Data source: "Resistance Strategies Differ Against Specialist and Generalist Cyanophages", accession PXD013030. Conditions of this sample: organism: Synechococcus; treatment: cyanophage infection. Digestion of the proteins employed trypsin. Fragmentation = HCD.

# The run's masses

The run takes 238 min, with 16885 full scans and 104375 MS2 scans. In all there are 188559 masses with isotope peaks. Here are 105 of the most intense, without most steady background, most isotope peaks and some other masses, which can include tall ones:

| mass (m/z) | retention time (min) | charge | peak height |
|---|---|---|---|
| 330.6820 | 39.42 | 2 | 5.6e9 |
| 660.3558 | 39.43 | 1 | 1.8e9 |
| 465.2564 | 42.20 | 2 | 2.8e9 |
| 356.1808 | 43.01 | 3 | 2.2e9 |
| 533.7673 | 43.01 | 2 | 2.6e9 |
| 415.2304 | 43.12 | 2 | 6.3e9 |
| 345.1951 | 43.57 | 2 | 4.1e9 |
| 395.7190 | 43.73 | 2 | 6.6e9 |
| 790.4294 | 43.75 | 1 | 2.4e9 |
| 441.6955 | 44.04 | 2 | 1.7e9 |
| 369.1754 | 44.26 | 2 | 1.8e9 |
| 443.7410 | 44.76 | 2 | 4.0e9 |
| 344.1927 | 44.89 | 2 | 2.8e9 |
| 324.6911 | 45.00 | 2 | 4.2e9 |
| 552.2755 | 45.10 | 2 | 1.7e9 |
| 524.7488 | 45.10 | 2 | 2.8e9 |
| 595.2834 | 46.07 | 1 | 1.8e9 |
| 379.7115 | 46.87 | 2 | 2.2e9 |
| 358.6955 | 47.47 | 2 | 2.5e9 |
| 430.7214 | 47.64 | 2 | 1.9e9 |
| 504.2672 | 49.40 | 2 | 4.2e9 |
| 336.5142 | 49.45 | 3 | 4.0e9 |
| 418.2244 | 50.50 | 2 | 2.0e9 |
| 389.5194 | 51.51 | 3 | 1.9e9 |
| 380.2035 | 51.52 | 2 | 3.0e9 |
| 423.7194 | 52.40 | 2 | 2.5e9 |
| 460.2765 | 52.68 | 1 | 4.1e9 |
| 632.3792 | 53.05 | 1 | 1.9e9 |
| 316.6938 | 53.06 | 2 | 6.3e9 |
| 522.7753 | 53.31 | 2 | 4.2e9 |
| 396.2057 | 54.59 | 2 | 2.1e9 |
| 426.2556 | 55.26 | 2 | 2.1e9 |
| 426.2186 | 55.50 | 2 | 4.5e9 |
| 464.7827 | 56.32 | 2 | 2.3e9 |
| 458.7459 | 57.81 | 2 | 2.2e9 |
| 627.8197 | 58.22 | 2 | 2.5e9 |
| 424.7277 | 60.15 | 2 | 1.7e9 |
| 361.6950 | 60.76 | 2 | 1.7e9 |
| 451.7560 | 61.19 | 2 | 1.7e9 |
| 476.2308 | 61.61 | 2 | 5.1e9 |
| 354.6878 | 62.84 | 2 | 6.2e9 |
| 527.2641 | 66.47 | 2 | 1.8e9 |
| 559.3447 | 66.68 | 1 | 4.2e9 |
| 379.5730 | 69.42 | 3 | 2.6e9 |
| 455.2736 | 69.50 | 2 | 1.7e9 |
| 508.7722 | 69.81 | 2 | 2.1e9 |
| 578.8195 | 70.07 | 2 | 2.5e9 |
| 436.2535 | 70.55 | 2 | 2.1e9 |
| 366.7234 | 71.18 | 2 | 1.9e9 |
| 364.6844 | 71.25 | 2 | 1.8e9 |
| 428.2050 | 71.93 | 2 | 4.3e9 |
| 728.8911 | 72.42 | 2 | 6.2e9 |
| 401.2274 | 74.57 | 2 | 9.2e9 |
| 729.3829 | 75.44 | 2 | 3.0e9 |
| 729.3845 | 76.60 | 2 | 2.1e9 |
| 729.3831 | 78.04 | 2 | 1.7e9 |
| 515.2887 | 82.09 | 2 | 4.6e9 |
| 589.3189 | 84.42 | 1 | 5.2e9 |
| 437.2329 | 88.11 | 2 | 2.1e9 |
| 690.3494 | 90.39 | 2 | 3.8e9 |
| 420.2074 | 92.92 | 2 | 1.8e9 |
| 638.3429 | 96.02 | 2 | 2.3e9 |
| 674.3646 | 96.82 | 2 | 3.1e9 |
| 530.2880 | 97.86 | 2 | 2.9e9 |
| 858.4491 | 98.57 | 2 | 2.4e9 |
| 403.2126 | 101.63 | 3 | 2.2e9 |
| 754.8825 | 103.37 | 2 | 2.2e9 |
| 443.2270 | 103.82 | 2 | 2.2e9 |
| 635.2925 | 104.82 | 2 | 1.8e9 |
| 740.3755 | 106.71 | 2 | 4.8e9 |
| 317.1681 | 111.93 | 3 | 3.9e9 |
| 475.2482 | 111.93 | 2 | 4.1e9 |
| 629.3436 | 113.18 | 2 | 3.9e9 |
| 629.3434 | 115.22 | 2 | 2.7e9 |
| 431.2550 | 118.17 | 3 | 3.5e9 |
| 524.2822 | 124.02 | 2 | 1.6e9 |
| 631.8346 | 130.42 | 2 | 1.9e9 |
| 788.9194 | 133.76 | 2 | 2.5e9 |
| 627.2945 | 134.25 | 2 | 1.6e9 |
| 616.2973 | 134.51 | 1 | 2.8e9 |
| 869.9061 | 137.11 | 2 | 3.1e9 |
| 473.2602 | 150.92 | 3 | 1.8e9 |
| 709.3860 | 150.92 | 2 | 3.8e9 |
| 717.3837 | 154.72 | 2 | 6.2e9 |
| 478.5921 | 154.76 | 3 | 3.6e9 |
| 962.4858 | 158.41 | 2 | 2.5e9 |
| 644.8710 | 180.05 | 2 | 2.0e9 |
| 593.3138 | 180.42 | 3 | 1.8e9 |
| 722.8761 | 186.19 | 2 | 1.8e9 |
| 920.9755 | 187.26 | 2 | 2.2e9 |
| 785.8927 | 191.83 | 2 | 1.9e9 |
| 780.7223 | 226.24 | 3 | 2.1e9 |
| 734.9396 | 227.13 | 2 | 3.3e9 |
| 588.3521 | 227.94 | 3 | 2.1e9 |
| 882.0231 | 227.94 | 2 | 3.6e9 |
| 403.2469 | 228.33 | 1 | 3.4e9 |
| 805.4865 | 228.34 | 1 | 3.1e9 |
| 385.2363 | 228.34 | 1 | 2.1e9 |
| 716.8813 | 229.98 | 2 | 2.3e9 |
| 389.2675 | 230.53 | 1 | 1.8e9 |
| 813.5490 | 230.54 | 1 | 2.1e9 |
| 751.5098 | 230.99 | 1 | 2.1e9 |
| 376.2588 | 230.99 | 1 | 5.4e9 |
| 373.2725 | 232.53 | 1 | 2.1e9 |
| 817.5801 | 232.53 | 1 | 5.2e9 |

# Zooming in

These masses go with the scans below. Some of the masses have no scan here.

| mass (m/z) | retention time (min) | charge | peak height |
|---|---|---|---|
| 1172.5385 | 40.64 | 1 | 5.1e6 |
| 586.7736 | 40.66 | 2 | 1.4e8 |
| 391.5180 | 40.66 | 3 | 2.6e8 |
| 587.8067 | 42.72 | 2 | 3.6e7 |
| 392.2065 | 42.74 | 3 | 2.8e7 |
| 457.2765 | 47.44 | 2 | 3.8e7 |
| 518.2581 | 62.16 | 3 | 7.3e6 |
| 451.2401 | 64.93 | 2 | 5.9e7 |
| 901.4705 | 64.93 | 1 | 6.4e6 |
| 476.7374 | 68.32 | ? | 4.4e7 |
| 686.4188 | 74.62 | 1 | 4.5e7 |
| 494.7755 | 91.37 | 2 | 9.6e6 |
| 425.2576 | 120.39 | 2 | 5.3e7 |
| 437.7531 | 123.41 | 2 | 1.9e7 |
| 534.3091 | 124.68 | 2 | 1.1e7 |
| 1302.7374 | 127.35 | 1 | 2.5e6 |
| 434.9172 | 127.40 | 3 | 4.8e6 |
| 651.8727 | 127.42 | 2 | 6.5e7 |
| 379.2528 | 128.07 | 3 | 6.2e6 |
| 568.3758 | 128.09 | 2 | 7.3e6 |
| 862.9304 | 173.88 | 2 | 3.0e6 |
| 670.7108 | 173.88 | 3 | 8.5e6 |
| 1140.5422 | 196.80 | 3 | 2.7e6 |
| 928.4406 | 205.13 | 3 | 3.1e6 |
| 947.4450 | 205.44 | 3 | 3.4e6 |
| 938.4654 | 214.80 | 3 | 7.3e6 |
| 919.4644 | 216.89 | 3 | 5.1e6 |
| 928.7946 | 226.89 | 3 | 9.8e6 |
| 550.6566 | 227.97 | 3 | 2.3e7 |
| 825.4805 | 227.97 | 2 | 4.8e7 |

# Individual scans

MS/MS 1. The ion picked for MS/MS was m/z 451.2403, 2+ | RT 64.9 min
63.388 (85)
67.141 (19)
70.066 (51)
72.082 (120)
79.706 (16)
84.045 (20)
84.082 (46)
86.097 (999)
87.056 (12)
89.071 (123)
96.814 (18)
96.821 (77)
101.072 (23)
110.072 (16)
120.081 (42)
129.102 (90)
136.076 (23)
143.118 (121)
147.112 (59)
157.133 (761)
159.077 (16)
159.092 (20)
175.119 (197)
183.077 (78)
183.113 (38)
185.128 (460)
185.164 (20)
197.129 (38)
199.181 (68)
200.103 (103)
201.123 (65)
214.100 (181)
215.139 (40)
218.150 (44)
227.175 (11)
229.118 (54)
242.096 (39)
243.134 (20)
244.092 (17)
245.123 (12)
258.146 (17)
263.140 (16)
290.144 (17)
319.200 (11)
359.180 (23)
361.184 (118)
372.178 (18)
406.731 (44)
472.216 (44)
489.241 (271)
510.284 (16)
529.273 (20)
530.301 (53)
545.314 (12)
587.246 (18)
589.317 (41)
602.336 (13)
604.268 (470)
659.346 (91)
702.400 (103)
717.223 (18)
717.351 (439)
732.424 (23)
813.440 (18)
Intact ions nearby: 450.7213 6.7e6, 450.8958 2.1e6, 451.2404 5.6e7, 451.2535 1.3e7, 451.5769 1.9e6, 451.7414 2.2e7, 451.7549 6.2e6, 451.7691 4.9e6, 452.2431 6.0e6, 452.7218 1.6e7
What each peak is: 175.119: y1 | 290.144: y2 | 361.184: y3 | 489.241: y4 | 245.123: y4++ | 604.268: y5 | 717.351: y6 | 359.180: y6++ | 185.128: b2 | 472.216: y4-NH3 | 587.246: y5-NH3 | 157.133: a2 | 199.181: LL-CO internal | 200.103: QA internal | 201.123: LD-CO internal | 227.175: LL internal | 229.118: LD internal | 244.092: DQ internal | 84.045: Q-NH3 immonium | 86.097: L/I immonium | 101.072: Q immonium
What it could be:
1) ALLDQADR	confident

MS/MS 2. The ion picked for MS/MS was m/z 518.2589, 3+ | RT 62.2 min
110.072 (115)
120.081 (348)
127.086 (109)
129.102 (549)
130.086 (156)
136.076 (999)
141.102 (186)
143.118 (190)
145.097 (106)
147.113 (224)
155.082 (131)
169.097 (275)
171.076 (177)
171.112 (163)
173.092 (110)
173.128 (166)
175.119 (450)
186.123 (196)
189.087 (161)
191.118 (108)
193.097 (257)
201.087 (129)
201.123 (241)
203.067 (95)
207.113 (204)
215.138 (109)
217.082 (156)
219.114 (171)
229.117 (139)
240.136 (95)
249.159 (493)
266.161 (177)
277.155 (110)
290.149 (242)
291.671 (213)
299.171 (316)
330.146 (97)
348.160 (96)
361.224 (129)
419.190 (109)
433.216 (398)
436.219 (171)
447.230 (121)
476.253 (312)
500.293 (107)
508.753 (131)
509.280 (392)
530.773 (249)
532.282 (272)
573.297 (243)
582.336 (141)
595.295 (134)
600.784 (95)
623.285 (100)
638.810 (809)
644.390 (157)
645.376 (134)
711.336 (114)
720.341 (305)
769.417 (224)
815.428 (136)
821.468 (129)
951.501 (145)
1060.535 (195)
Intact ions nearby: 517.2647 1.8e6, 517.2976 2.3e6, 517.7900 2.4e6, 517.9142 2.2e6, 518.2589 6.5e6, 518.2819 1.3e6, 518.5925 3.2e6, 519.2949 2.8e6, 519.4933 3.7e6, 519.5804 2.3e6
What each peak is: 175.119: y1 | 644.390: y5 | 1060.535: y9 | 530.773: y9++ | 595.295: y10++ | 638.810: y11++ | 720.341: y12++ | 277.155: b2 | 711.336: y12-H2O++ | 249.159: a2 | 136.076: Y immonium
What it could be:
1) IYSESDDVNKVQR	confident

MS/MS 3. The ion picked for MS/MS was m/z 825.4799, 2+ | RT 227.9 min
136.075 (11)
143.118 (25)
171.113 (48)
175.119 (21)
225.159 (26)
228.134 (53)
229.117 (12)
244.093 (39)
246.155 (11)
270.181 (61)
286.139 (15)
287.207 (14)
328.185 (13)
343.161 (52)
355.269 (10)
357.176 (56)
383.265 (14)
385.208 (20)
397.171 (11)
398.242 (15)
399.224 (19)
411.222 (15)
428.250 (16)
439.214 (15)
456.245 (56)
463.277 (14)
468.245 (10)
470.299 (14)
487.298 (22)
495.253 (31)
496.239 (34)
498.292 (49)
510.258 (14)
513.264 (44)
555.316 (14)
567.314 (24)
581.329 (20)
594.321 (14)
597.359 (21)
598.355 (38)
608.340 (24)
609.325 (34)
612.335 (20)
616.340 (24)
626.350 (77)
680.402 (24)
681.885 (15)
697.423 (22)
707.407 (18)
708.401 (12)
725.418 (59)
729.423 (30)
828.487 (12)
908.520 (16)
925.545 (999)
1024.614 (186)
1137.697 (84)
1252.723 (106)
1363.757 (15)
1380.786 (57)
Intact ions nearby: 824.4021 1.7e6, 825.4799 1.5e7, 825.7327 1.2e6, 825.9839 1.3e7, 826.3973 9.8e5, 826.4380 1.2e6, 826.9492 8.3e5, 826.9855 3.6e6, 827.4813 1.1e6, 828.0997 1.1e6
What each peak is: 175.119: y1 | 246.155: y2 | 487.298: y4 | 616.340: y5 | 729.423: y6 | 828.487: y7 | 925.545: y8 | 463.277: y8++ | 1024.614: y9 | 1137.697: y10 | 1252.723: y11 | 1380.786: y12 | 171.113: b2 | 270.181: b3 | 398.242: b4 | 513.264: b5 | 626.350: b6 | 725.418: b7 | 908.520: y8-NH3 | 1363.757: y12-NH3 | 681.885: y12-H2O++ | 495.253: b5-H2O | 496.239: b5-NH3 | 608.340: b6-H2O | 609.325: b6-NH3 | 707.407: b7-H2O | 143.118: a2 | 598.355: a6 | 697.423: a7 | 228.134: VQ internal | 229.117: DL internal | 244.093: QD internal | 328.185: DLV internal | 343.161: VQD internal | 357.176: QDL internal | 456.245: LVQD internal | 567.314: PVLEQ internal
What it could be:
1) GLVQDLVPVLEQIAR	confident

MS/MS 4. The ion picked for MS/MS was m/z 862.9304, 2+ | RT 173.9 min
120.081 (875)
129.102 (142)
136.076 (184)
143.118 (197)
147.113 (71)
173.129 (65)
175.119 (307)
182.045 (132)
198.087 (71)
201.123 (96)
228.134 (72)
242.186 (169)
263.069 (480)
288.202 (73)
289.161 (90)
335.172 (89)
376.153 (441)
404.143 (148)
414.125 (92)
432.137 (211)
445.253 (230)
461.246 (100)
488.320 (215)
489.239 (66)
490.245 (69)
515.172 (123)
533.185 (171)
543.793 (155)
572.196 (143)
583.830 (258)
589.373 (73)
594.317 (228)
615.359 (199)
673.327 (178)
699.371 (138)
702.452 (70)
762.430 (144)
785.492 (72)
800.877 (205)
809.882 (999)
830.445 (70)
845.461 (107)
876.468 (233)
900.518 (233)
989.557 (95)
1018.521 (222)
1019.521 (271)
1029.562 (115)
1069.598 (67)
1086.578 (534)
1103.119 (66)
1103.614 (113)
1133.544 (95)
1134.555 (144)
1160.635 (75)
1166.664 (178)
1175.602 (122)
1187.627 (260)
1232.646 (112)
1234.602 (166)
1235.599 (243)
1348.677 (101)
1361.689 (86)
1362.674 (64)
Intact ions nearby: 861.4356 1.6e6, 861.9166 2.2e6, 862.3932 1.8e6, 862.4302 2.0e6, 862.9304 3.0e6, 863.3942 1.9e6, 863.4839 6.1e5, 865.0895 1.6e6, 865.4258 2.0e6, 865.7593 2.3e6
What each peak is: -
What it could be: none found
Seems to contain ions of: ASGFEENLNFGIGVNR [z=2] - 175.119: y1 | 289.161: y2 | 445.253: y4 | 615.359: y6 | 762.430: y7 | 876.468: y8 | 989.557: y9 | 1232.646: y11 | 1361.689: y12

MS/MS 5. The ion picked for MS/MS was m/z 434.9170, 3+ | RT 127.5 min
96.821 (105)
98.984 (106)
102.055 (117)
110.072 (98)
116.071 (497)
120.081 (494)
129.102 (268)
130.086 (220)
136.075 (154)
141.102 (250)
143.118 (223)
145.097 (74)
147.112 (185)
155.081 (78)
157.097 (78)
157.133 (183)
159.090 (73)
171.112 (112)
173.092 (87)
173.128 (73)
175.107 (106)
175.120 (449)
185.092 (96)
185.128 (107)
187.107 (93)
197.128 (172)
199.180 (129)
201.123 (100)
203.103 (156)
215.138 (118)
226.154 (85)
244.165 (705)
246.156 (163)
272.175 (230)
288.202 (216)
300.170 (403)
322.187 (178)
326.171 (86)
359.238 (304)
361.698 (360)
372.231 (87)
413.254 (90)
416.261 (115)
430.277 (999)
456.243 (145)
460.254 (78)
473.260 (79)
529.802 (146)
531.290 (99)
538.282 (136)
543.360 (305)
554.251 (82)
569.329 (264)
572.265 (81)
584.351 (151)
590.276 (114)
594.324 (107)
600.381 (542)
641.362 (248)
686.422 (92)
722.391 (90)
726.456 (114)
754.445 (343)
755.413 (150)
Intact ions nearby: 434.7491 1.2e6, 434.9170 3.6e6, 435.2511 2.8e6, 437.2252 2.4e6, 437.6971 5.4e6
What each peak is: 175.120: y1 | 246.156: y2 | 359.238: y3 | 430.277: y4 | 543.360: y5 | 600.381: y6 | 203.103: b2 | 590.276: b6 | 413.254: y4-NH3 | 185.092: b2-H2O | 572.265: b6-H2O | 175.107: a2
What it could be:
1) TTTTANLGIALAR	confident

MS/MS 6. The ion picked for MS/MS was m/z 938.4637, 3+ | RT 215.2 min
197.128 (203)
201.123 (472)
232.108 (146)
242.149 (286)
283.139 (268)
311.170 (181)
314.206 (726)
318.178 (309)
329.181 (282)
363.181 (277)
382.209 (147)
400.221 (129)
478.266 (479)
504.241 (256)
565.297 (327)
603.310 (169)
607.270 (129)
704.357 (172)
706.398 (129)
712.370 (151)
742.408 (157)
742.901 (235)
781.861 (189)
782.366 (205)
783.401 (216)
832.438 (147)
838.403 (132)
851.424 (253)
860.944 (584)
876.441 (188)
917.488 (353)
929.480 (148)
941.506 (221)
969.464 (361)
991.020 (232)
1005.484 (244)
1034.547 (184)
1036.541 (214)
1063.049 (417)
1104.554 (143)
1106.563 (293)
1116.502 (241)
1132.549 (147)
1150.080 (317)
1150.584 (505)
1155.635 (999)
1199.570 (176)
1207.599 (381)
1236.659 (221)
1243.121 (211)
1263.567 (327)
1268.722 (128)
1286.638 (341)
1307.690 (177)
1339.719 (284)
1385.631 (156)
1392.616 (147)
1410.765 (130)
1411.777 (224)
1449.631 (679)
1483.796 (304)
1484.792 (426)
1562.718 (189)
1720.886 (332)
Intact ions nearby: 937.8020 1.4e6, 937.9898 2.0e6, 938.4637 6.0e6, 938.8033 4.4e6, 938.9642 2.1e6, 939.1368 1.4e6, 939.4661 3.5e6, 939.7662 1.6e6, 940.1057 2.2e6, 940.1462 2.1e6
What each peak is: 318.178: y3 | 504.241: y5 | 851.424: y8 | 1036.541: y9 | 1236.659: y11 | 1307.690: y12 | 832.438: y16++ | 1720.886: y17 | 860.944: y17++ | 917.488: y18++ | 991.020: y19++ | 1034.547: y20++ | 1063.049: y21++ | 1106.563: y22++ | 1150.080: y23++ | 1207.599: y24++ | 1243.121: y25++ | 1286.638: y26++ | 242.149: b3 | 329.181: b4 | 400.221: b5 | 311.170: b4-H2O | 382.209: b5-H2O | 1150.584: y23++ isotope
What it could be:
1) AAVSADSSGSFIGGGELASLK(+57.02)SFIADGNK	probable

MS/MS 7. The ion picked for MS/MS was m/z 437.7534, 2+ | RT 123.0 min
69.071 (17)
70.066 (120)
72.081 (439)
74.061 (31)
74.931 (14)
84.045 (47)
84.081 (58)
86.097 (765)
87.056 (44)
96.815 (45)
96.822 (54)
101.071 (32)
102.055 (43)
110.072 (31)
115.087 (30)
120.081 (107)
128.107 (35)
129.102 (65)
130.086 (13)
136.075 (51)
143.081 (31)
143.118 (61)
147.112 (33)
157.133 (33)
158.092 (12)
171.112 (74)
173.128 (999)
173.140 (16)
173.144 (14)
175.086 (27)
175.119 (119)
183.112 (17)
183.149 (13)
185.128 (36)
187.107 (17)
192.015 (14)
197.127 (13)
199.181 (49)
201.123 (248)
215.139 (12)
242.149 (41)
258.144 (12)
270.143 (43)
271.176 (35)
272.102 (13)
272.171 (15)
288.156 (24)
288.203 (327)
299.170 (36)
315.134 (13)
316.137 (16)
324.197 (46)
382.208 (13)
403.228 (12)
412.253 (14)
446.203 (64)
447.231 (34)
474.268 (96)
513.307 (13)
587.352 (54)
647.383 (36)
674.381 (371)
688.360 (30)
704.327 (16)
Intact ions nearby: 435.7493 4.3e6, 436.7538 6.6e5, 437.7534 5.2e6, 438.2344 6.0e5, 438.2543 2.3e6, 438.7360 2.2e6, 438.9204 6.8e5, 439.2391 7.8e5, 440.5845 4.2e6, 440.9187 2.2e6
What each peak is: 175.119: y1 | 288.203: y2 | 403.228: y3 | 474.268: y4 | 587.352: y5 | 674.381: y6 | 201.123: b2 | 288.156: b3 | 158.092: y1-NH3 | 271.176: y2-NH3 | 183.112: b2-H2O | 270.143: b3-H2O | 173.128: a2 | 157.133: IA-CO internal | 185.128: IA internal | 86.097: L/I immonium
What it could be:
1) SISIADLR	confident

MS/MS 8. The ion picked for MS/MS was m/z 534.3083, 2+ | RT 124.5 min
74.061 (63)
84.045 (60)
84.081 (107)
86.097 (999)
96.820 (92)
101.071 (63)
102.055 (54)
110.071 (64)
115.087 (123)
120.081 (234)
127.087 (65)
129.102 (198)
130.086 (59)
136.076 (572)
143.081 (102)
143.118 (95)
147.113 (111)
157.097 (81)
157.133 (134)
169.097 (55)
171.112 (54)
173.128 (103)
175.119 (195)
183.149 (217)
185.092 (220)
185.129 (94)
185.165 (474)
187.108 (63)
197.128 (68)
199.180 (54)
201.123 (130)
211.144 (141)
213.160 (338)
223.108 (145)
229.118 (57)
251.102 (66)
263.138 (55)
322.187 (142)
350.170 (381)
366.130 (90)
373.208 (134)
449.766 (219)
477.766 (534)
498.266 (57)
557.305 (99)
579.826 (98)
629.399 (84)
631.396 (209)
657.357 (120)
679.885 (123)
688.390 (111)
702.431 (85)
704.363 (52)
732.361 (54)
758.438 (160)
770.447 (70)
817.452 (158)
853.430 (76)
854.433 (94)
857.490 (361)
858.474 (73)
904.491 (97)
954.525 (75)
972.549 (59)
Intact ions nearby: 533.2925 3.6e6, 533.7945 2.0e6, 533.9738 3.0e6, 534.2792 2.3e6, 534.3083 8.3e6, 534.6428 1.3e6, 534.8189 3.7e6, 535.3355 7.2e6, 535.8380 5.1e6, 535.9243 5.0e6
What each peak is: 147.113: y1 | 373.208: y3 | 657.357: y6 | 770.447: y7 | 954.525: y9 | 477.766: y9++ | 211.144: b2 | 129.102: y1-H2O | 130.086: y1-NH3 | 183.149: a2 | 84.045: E-H2O immonium | 84.081: K-NH3 immonium | 86.097: L/I immonium | 102.055: E immonium
What it could be:
1) LPSLGNLPEK	confident

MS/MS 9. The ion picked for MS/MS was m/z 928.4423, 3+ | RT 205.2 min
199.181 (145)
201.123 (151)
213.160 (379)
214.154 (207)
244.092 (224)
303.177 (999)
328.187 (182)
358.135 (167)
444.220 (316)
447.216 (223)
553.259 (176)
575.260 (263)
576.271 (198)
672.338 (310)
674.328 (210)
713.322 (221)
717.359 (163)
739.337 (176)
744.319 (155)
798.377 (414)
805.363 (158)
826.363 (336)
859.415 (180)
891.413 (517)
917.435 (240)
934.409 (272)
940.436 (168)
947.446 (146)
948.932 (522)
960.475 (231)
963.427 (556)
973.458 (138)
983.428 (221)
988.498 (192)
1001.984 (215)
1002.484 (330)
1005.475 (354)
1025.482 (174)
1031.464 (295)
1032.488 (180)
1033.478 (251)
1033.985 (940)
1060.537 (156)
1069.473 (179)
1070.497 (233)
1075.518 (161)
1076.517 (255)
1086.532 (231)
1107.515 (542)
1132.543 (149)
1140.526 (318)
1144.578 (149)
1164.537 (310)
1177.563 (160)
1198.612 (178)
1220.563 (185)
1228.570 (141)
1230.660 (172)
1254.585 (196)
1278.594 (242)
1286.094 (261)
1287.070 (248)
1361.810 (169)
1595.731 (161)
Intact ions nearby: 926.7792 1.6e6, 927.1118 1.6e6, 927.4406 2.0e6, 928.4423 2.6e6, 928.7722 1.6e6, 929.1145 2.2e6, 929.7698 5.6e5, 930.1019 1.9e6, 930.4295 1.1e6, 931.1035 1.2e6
What each peak is: 303.177: y2 | 576.271: y5 | 739.337: y6 | 826.363: y7 | 963.427: y8 | 1076.517: y9 | 1177.563: y10 | 1278.594: y11 | 713.322: y12++ | 1595.731: y14 | 798.377: y14++ | 891.413: y15++ | 948.932: y16++ | 1005.475: y17++ | 1033.985: y18++ | 1107.515: y19++ | 1164.537: y20++ | 1228.570: y21++ | 1286.094: y22++ | 213.160: b2 | 328.187: b3 | 717.359: b6 | 1002.484: b9 | 859.415: y15-CH4SO++ | 940.436: y16-NH3++ | 1001.984: y18-CH4SO++ | 1025.482: y18-NH3++ | 1075.518: y19-CH4SO++ | 1132.543: y20-CH4SO++ | 553.259: b5-NH3 | 244.092: DQ internal | 358.135: DQN internal
What it could be:
1) VLDQNFGLDWGLM(+15.99)TTIHSYTGDQR	confident

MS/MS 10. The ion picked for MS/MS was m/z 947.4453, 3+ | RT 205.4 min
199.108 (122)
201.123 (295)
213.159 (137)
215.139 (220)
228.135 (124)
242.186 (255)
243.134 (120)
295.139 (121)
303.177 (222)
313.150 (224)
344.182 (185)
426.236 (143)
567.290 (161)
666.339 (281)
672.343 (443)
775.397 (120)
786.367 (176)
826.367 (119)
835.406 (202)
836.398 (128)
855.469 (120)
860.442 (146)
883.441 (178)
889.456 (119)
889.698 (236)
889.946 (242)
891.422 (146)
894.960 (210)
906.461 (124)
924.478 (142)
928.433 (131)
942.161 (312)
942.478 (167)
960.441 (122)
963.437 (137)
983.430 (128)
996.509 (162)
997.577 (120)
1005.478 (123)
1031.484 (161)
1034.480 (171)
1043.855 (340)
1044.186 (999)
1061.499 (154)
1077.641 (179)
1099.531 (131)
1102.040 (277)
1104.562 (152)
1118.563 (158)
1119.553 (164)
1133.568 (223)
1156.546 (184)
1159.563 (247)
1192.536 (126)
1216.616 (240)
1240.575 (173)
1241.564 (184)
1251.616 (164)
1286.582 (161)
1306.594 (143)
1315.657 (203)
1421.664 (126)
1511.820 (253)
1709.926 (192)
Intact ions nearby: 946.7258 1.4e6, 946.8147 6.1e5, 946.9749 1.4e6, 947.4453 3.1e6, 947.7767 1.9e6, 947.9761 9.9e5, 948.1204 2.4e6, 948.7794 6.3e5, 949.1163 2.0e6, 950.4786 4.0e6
What each peak is: -
What it could be: unknown

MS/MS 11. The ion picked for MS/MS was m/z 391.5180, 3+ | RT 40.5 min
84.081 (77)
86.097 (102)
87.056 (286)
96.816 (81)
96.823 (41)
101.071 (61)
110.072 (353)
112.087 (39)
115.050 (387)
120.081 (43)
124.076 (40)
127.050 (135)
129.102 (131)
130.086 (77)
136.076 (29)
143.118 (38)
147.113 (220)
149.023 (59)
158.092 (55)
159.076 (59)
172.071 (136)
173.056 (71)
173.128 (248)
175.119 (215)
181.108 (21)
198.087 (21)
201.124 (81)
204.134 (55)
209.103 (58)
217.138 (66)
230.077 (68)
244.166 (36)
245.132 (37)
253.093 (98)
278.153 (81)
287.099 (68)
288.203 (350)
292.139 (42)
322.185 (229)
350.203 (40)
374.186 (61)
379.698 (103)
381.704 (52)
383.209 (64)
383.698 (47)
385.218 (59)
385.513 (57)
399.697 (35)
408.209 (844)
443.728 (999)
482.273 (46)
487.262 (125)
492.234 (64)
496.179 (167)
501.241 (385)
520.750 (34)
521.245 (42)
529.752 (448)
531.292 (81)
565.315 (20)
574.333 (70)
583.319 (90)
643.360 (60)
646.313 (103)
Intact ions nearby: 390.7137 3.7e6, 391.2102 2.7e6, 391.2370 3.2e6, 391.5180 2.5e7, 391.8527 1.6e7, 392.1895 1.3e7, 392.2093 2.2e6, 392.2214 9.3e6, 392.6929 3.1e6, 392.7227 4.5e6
What each peak is: 175.119: y1 | 487.262: y5 | 643.360: y6 | 322.185: y6++ | 379.698: y7++ | 408.209: y8++ | 443.728: y9++ | 501.241: y10++ | 529.752: y11++ | 115.050: b2 | 172.071: b3 | 287.099: b4 | 158.092: y1-NH3 | 399.697: y8-NH3++ | 492.234: y10-H2O++ | 520.750: y11-H2O++ | 87.056: a2 | 385.513: parent-H2O+++ | 173.056: GD internal | 230.077: GGD internal | 112.087: R-NH3 immonium
What it could be:
1) GGGDAGDRPSGAR	confident

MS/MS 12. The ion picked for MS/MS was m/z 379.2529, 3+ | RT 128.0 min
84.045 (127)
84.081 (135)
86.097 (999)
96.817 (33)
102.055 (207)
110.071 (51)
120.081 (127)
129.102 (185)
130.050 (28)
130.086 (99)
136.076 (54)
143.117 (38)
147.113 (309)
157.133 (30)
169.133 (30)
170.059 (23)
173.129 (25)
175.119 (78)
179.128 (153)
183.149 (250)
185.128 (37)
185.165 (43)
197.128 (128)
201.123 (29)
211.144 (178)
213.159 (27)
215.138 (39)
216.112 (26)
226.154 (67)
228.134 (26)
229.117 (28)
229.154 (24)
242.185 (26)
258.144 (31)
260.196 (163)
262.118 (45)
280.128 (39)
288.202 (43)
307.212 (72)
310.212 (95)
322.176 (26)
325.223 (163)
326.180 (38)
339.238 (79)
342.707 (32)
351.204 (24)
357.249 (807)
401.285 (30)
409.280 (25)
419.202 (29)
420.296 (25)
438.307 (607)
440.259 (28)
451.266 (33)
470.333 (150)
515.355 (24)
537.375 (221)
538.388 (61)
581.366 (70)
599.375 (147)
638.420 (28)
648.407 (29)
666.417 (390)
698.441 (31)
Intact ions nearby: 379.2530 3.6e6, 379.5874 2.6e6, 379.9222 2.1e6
What each peak is: 147.113: y1 | 260.196: y2 | 357.249: y3 | 179.128: y3++ | 470.333: y4 | 599.375: y5 | 698.441: y6 | 226.154: b2 | 325.223: b3 | 438.307: b4 | 537.375: b5 | 666.417: b6 | 129.102: y1-H2O | 130.086: y1-NH3 | 242.185: y2-H2O | 339.238: y3-H2O | 581.366: y5-H2O | 307.212: b3-H2O | 420.296: b4-H2O | 211.144: b4-NH3++ | 648.407: b6-H2O | 638.420: a6 | 169.133: PV-CO internal | 185.165: VL-CO internal | 197.128: PV internal | 201.123: VE-CO internal | 213.159: VL internal | 229.117: VE internal | 310.212: PVL internal | 409.280: PVLV internal | 84.045: E-H2O immonium | 84.081: K-NH3 immonium | 86.097: L/I immonium | 102.055: E immonium
What it could be:
1) KPVLVEIPLK	confident

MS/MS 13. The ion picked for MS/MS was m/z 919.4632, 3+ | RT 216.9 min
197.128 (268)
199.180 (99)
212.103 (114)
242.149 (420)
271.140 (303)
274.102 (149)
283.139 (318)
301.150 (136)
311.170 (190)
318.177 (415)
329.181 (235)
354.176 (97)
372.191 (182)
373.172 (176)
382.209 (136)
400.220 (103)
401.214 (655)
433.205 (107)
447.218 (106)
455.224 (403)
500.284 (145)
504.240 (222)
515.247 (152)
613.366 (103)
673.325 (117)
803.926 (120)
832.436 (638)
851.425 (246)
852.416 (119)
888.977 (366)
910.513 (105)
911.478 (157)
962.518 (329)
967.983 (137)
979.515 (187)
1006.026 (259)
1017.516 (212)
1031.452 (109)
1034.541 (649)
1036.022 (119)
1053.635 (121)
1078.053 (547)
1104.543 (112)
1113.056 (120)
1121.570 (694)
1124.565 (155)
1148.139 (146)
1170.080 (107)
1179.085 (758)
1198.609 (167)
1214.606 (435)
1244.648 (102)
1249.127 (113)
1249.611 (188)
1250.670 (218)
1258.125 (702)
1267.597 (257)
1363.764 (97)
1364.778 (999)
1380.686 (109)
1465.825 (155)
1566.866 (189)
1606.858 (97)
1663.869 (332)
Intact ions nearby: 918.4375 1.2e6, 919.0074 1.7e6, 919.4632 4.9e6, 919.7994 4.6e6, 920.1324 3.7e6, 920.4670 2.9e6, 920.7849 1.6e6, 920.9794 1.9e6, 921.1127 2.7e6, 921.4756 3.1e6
Against scan 6, the neutral mass is about 57.00 Da lighter. The peaks in common include scan 6's b3, b4, b5, y3, y5 and y8. Shifted by that mass, divided by the ion's charge: that scan's y12 to 1250.670, y16++ to 803.926, y17 to 1663.869, y17++ to 832.436, y18++ to 888.977.
What each peak is: 318.177: y3 | 433.205: y4 | 504.240: y5 | 851.425: y8 | 979.515: y9 | 1250.670: y12 | 1363.764: y13 | 1606.858: y16 | 803.926: y16++ | 1663.869: y17 | 832.436: y17++ | 888.977: y18++ | 962.518: y19++ | 1006.026: y20++ | 1034.541: y21++ | 1078.053: y22++ | 1121.570: y23++ | 1179.085: y24++ | 1214.606: y25++ | 1258.125: y26++ | 242.149: b3 | 329.181: b4 | 400.220: b5 | 515.247: b6 | 301.150: y3-NH3 | 1113.056: y23-NH3++ | 1170.080: y24-H2O++ | 1249.127: y26-H2O++ | 1249.611: y26-NH3++ | 311.170: b4-H2O | 382.209: b5-H2O | 274.102: SAD internal | 373.172: VSAD internal
What it could be:
1) AAVSADSSGSFIGGGELASLKSFIADGNK	confident

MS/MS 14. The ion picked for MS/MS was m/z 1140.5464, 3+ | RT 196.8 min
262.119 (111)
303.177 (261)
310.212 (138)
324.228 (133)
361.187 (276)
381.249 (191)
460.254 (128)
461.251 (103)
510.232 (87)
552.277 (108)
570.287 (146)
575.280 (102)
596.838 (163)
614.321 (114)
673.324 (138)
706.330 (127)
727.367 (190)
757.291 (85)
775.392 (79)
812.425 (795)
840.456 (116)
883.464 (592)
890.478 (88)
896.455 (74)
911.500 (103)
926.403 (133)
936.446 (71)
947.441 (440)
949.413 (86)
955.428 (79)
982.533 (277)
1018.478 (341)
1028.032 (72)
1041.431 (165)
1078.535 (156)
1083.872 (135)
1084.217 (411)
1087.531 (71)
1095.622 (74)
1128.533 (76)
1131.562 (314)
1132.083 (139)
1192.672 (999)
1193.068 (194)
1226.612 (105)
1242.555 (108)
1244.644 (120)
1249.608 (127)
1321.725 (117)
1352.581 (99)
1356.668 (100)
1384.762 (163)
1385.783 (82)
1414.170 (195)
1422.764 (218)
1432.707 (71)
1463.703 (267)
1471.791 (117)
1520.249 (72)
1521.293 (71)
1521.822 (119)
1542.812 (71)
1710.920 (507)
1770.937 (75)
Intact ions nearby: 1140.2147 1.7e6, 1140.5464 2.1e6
What each peak is: 303.177: y2 | 614.321: y5 | 812.425: y7 | 883.464: y8 | 982.533: y9 | 1095.622: y10 | 1192.672: y11 | 596.838: y11++ | 1321.725: y12 | 1422.764: y13 | 1521.822: y14 | 1356.668: y25++ | 262.119: b2 | 361.187: b3 | 460.254: b4 | 575.280: b5 | 706.330: b6 | 926.403: b8 | 1041.431: b9 | 1352.581: b12 | 1131.562: y21-H2O++ | 310.212: PIV internal | 381.249: PIVA internal
What it could be:
1) NFVVDMGYDPDVDDSQVVTEPIVAPTPVDQR picked at isotope +2	confident

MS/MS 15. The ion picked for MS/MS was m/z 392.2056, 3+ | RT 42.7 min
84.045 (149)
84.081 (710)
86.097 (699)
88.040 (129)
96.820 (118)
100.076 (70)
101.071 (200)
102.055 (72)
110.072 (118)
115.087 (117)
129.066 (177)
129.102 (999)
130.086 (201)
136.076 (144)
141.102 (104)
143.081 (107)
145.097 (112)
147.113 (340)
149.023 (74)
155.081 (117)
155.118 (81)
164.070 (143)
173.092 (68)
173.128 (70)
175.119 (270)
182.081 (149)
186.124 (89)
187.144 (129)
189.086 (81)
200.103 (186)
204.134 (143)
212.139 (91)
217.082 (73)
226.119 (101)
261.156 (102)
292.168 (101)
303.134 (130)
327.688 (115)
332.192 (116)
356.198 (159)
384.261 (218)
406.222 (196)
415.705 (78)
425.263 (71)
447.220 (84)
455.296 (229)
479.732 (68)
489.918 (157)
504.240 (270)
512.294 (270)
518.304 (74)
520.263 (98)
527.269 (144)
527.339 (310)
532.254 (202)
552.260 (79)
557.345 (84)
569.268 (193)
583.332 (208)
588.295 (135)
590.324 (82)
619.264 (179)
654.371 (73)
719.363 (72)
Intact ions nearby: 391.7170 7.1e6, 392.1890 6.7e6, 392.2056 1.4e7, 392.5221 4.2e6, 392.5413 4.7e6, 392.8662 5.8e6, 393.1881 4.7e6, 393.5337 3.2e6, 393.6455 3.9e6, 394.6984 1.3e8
What each peak is: 147.113: y1 | 261.156: y2 | 332.192: y3 | 447.220: y4 | 504.240: y5 | 619.264: y6 | 384.261: b4 | 455.296: b5 | 129.102: y1-H2O | 130.086: y1-NH3 | 479.732: y10-NH3++ | 84.081: K-NH3 immonium | 86.097: L/I immonium | 88.040: D immonium
What it could be:
1) KALAATDGDANK	confident

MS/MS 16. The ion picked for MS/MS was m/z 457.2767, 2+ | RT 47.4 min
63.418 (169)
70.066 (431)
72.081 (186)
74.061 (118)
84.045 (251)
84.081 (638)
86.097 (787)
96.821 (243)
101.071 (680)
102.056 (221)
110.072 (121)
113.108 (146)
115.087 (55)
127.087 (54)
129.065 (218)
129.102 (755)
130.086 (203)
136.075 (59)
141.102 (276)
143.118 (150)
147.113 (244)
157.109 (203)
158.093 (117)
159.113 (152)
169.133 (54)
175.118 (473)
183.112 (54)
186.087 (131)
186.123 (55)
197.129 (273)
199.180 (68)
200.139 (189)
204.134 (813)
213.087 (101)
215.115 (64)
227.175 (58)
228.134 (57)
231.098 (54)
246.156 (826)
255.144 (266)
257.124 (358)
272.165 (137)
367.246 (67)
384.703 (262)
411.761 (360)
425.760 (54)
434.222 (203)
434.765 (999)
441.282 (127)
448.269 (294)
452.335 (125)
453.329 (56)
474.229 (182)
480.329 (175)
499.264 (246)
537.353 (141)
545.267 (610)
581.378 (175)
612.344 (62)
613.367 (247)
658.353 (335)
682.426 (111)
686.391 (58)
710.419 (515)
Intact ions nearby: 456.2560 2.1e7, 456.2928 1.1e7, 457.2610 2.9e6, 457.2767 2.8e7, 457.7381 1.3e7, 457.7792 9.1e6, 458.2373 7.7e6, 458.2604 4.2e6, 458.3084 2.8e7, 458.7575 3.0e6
What each peak is: -
What it could be: unassigned

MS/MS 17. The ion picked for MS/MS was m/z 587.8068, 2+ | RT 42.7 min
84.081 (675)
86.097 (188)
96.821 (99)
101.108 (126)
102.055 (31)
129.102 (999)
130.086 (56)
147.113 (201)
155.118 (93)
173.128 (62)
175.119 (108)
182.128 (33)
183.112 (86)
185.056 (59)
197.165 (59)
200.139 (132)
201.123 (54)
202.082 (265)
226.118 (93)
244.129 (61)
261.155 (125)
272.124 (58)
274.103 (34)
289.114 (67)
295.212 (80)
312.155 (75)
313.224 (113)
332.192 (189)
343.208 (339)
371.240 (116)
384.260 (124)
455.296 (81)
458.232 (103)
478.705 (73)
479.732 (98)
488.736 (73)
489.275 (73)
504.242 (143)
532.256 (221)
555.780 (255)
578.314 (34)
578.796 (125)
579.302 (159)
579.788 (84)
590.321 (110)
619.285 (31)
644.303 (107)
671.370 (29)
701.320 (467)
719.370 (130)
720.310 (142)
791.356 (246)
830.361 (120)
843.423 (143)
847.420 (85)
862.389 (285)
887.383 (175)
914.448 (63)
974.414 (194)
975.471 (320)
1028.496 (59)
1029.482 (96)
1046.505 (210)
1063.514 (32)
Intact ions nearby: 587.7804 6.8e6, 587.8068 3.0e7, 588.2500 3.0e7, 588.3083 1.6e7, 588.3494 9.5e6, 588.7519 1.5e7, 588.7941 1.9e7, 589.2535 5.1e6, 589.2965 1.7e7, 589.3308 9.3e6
Same neutral mass as scan 15, in a different charge state and at about the same time. The peaks in common include scan 15's b4, b5, y1, y2, y3 and y5.
What each peak is: 147.113: y1 | 261.155: y2 | 332.192: y3 | 504.242: y5 | 720.310: y7 | 791.356: y8 | 862.389: y9 | 975.471: y10 | 1046.505: y11 | 200.139: b2 | 313.224: b3 | 384.260: b4 | 455.296: b5 | 671.370: b7 | 843.423: b9 | 914.448: b10 | 1028.496: b11 | 129.102: y1-H2O | 130.086: y1-NH3 | 244.129: y2-NH3 | 479.732: y10-NH3++ | 1029.482: y11-NH3 | 182.128: b2-H2O | 183.112: b2-NH3 | 295.212: b3-H2O | 101.108: a1 | 578.796: parent-H2O++ | 274.103: TDG internal | 84.081: K-NH3 immonium | 86.097: L/I immonium | 579.302: parent-H2O++ isotope
What it could be:
1) KALAATDGDANK	confident
Further peaks fit a co-eluting peptide: SNSGEGGEDPAR [z=2] - 175.119: y1 | 202.082: b2 | 289.114: b3 | 343.208: y3 | 458.232: y4 | 644.303: y6 | 701.320: y7 | 830.361: y8 | 887.383: y9 | 974.414: y10

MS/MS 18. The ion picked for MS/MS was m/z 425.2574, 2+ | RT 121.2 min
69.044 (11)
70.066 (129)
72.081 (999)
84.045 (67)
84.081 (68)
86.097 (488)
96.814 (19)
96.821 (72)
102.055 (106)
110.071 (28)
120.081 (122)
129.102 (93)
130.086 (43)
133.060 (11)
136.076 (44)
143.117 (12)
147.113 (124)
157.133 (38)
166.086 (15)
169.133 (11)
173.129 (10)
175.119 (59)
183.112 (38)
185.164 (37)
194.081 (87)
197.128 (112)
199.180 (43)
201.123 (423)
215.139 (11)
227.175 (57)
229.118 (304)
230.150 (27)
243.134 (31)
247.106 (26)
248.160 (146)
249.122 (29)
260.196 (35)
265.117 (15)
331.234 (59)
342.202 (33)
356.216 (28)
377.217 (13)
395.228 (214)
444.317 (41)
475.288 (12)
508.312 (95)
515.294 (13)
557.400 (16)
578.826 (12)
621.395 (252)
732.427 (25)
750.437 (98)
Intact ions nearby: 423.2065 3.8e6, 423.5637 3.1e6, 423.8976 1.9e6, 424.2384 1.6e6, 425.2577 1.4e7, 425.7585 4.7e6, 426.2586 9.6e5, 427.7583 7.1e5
What each peak is: 147.113: y1 | 248.160: y2 | 395.228: y3 | 508.312: y4 | 621.395: y5 | 750.437: y6 | 229.118: b2 | 342.202: b3 | 129.102: y1-H2O | 130.086: y1-NH3 | 230.150: y2-H2O | 377.217: y3-H2O | 732.427: y6-H2O | 201.123: a2 | 199.180: LI-CO internal | 215.139: EL-CO internal | 227.175: LI internal | 243.134: EL internal | 249.122: FT internal | 356.216: ELI internal | 475.288: LIFT internal | 72.081: V immonium | 84.045: E-H2O immonium | 84.081: K-NH3 immonium | 86.097: L/I immonium | 102.055: E immonium | 120.081: F immonium
What it could be:
1) VELIFTK	confident

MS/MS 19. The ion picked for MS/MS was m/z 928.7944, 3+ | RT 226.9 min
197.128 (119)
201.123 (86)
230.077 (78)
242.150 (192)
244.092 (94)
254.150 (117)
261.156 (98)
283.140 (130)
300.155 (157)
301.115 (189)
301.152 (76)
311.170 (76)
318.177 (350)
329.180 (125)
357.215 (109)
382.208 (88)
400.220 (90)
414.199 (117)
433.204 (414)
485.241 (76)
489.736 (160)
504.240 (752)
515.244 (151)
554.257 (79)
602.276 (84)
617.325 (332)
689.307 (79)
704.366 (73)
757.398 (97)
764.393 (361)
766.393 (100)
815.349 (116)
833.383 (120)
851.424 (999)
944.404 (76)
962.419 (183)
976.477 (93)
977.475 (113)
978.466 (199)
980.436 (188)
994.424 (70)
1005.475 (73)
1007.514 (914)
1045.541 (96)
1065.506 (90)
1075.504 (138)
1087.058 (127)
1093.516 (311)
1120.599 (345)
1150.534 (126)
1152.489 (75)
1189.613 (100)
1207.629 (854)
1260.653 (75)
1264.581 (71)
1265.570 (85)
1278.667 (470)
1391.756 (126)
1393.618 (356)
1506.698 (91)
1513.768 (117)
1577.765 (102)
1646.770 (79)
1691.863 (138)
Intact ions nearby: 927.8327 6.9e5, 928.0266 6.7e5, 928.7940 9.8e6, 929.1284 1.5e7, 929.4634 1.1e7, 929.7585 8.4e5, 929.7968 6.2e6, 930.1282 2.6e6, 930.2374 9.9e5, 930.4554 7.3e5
Relative to scan 13, this peptide measures about 27.99 Da heavier. Shared peaks include that scan's b3, b4, b5, b6, y3, y4, y5 and y8. Moved by the same mass: scan 13's y9 to 1007.514, y12 to 1278.667, y13 to 1391.756, y17 to 1691.863.
What each peak is: 261.156: y2 | 318.177: y3 | 433.204: y4 | 504.240: y5 | 617.325: y6 | 764.393: y7 | 851.424: y8 | 1007.514: y9 | 1120.599: y10 | 1207.629: y11 | 1278.667: y12 | 1391.756: y13 | 1691.863: y17 | 242.150: b3 | 329.180: b4 | 400.220: b5 | 515.244: b6 | 602.276: b7 | 689.307: b8 | 980.436: b11 | 1093.516: b12 | 1150.534: b13 | 1264.581: b15 | 1393.618: b16 | 1506.698: b17 | 301.152: y3-NH3 | 1189.613: y11-H2O | 1260.653: y12-H2O | 311.170: b4-H2O | 382.208: b5-H2O | 815.349: b10-H2O | 962.419: b11-H2O | 1075.504: b12-H2O | 1646.770: b19-H2O | 201.123: SL internal | 244.092: GGE internal | 300.155: GEL internal | 301.115: GGGE internal | 357.215: SLK(+27.99) internal
What it could be:
1) AAVSADSSGSFIGGGELASLK(+27.99)SFIADGNK	probable

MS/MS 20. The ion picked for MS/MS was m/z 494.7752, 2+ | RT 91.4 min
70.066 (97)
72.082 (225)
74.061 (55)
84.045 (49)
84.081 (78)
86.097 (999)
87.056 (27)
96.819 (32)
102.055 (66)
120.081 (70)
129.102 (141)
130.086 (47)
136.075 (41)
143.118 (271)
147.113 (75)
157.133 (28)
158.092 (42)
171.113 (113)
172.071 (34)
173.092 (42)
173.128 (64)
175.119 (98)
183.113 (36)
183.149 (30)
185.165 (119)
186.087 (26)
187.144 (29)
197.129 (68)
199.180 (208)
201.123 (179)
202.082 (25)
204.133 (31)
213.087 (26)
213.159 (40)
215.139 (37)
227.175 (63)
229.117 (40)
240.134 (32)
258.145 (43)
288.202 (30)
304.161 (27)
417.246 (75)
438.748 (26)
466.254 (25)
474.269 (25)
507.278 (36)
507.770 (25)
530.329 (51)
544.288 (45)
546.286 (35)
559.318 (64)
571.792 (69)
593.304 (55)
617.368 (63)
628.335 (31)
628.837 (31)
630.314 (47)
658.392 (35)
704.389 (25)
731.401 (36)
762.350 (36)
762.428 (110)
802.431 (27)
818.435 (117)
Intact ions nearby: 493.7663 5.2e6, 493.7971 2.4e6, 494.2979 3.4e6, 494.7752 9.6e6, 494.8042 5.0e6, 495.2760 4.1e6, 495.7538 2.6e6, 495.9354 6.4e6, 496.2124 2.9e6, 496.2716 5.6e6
What each peak is: 175.119: y1 | 304.161: y2 | 417.246: y3 | 530.329: y4 | 731.401: y6 | 818.435: y7 | 171.113: b2 | 258.145: b3 | 158.092: y1-NH3 | 240.134: b3-H2O | 143.118: a2 | 173.128: LS-CO internal | 183.113: LS-H2O internal | 199.180: LI-CO internal | 201.123: LS internal | 202.082: SN internal | 227.175: LI internal | 84.045: E-H2O immonium | 86.097: L/I immonium | 87.056: N immonium | 102.055: E immonium
What it could be:
1) GLSNSLIER	confident

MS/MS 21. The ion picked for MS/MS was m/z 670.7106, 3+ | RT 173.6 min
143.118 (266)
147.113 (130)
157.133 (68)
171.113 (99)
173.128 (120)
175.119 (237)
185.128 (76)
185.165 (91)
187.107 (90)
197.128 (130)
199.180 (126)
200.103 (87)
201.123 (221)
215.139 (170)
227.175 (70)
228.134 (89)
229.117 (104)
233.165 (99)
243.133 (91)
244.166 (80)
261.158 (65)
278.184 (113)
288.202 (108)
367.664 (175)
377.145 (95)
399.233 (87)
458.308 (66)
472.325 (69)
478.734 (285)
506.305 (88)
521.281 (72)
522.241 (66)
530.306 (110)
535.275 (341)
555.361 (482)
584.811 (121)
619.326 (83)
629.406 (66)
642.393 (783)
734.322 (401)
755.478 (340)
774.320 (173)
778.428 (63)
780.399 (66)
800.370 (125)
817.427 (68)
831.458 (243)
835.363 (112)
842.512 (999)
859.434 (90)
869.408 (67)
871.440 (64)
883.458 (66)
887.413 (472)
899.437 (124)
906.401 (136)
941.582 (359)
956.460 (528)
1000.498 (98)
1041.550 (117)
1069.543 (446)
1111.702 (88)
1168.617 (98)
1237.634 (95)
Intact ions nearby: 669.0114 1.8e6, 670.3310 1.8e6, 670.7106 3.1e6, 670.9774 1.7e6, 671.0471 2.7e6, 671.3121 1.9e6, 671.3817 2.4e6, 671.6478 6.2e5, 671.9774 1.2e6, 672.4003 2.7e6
What each peak is: 175.119: y1 | 288.202: y2 | 458.308: y4 | 555.361: y5 | 278.184: y5++ | 642.393: y6 | 755.478: y7 | 842.512: y8 | 941.582: y9 | 243.133: b2 | 399.233: b3 | 800.370: b7 | 899.437: b8 | 956.460: b9 | 478.734: b9++ | 1069.543: b10 | 535.275: b10++ | 1168.617: b11 | 584.811: b11++ | 1237.634: b12-H2O | 619.326: b12-H2O++ | 215.139: a2 | 871.440: a8 | 1041.550: a10 | 143.118: GL-CO internal | 171.113: GL internal | 173.128: SI-CO internal | 187.107: VS internal | 199.180: IL-CO internal | 201.123: SI internal | 227.175: IL internal
What it could be:
1) ELRPGSC(+57.02)VGLVSISPGILR	confident

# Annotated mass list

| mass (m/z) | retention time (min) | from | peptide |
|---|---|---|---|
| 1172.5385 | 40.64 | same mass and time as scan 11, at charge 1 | GGGDAGDRPSGAR |
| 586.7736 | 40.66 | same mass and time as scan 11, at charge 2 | GGGDAGDRPSGAR |
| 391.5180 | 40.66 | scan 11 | GGGDAGDRPSGAR |
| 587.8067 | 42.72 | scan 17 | KALAATDGDANK |
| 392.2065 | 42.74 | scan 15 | KALAATDGDANK |
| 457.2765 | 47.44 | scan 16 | unlabelled |
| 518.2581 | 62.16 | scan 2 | IYSESDDVNKVQR |
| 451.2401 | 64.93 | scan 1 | ALLDQADR |
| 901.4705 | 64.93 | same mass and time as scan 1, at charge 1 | ALLDQADR |
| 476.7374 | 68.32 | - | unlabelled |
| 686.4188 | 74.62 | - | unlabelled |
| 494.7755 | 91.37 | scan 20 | GLSNSLIER |
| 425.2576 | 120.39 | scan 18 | VELIFTK |
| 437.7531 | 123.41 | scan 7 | SISIADLR |
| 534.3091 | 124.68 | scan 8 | LPSLGNLPEK |
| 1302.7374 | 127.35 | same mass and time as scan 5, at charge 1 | TTTTANLGIALAR |
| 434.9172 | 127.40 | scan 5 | TTTTANLGIALAR |
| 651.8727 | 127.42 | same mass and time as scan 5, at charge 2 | TTTTANLGIALAR |
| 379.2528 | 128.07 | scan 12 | KPVLVEIPLK |
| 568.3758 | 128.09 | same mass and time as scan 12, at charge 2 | KPVLVEIPLK |
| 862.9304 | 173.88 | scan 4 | unlabelled |
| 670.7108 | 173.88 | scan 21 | ELRPGSC(+57.02)VGLVSISPGILR |
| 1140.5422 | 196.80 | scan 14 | NFVVDMGYDPDVDDSQVVTEPIVAPTPVDQR picked at isotope +2 |
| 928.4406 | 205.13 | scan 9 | VLDQNFGLDWGLM(+15.99)TTIHSYTGDQR |
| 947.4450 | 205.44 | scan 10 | unlabelled |
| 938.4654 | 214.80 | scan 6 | AAVSADSSGSFIGGGELASLK(+57.02)SFIADGNK |
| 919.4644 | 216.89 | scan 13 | AAVSADSSGSFIGGGELASLKSFIADGNK |
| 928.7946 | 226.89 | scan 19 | AAVSADSSGSFIGGGELASLK(+27.99)SFIADGNK |
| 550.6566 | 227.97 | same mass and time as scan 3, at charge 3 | GLVQDLVPVLEQIAR |
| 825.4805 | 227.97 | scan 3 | GLVQDLVPVLEQIAR |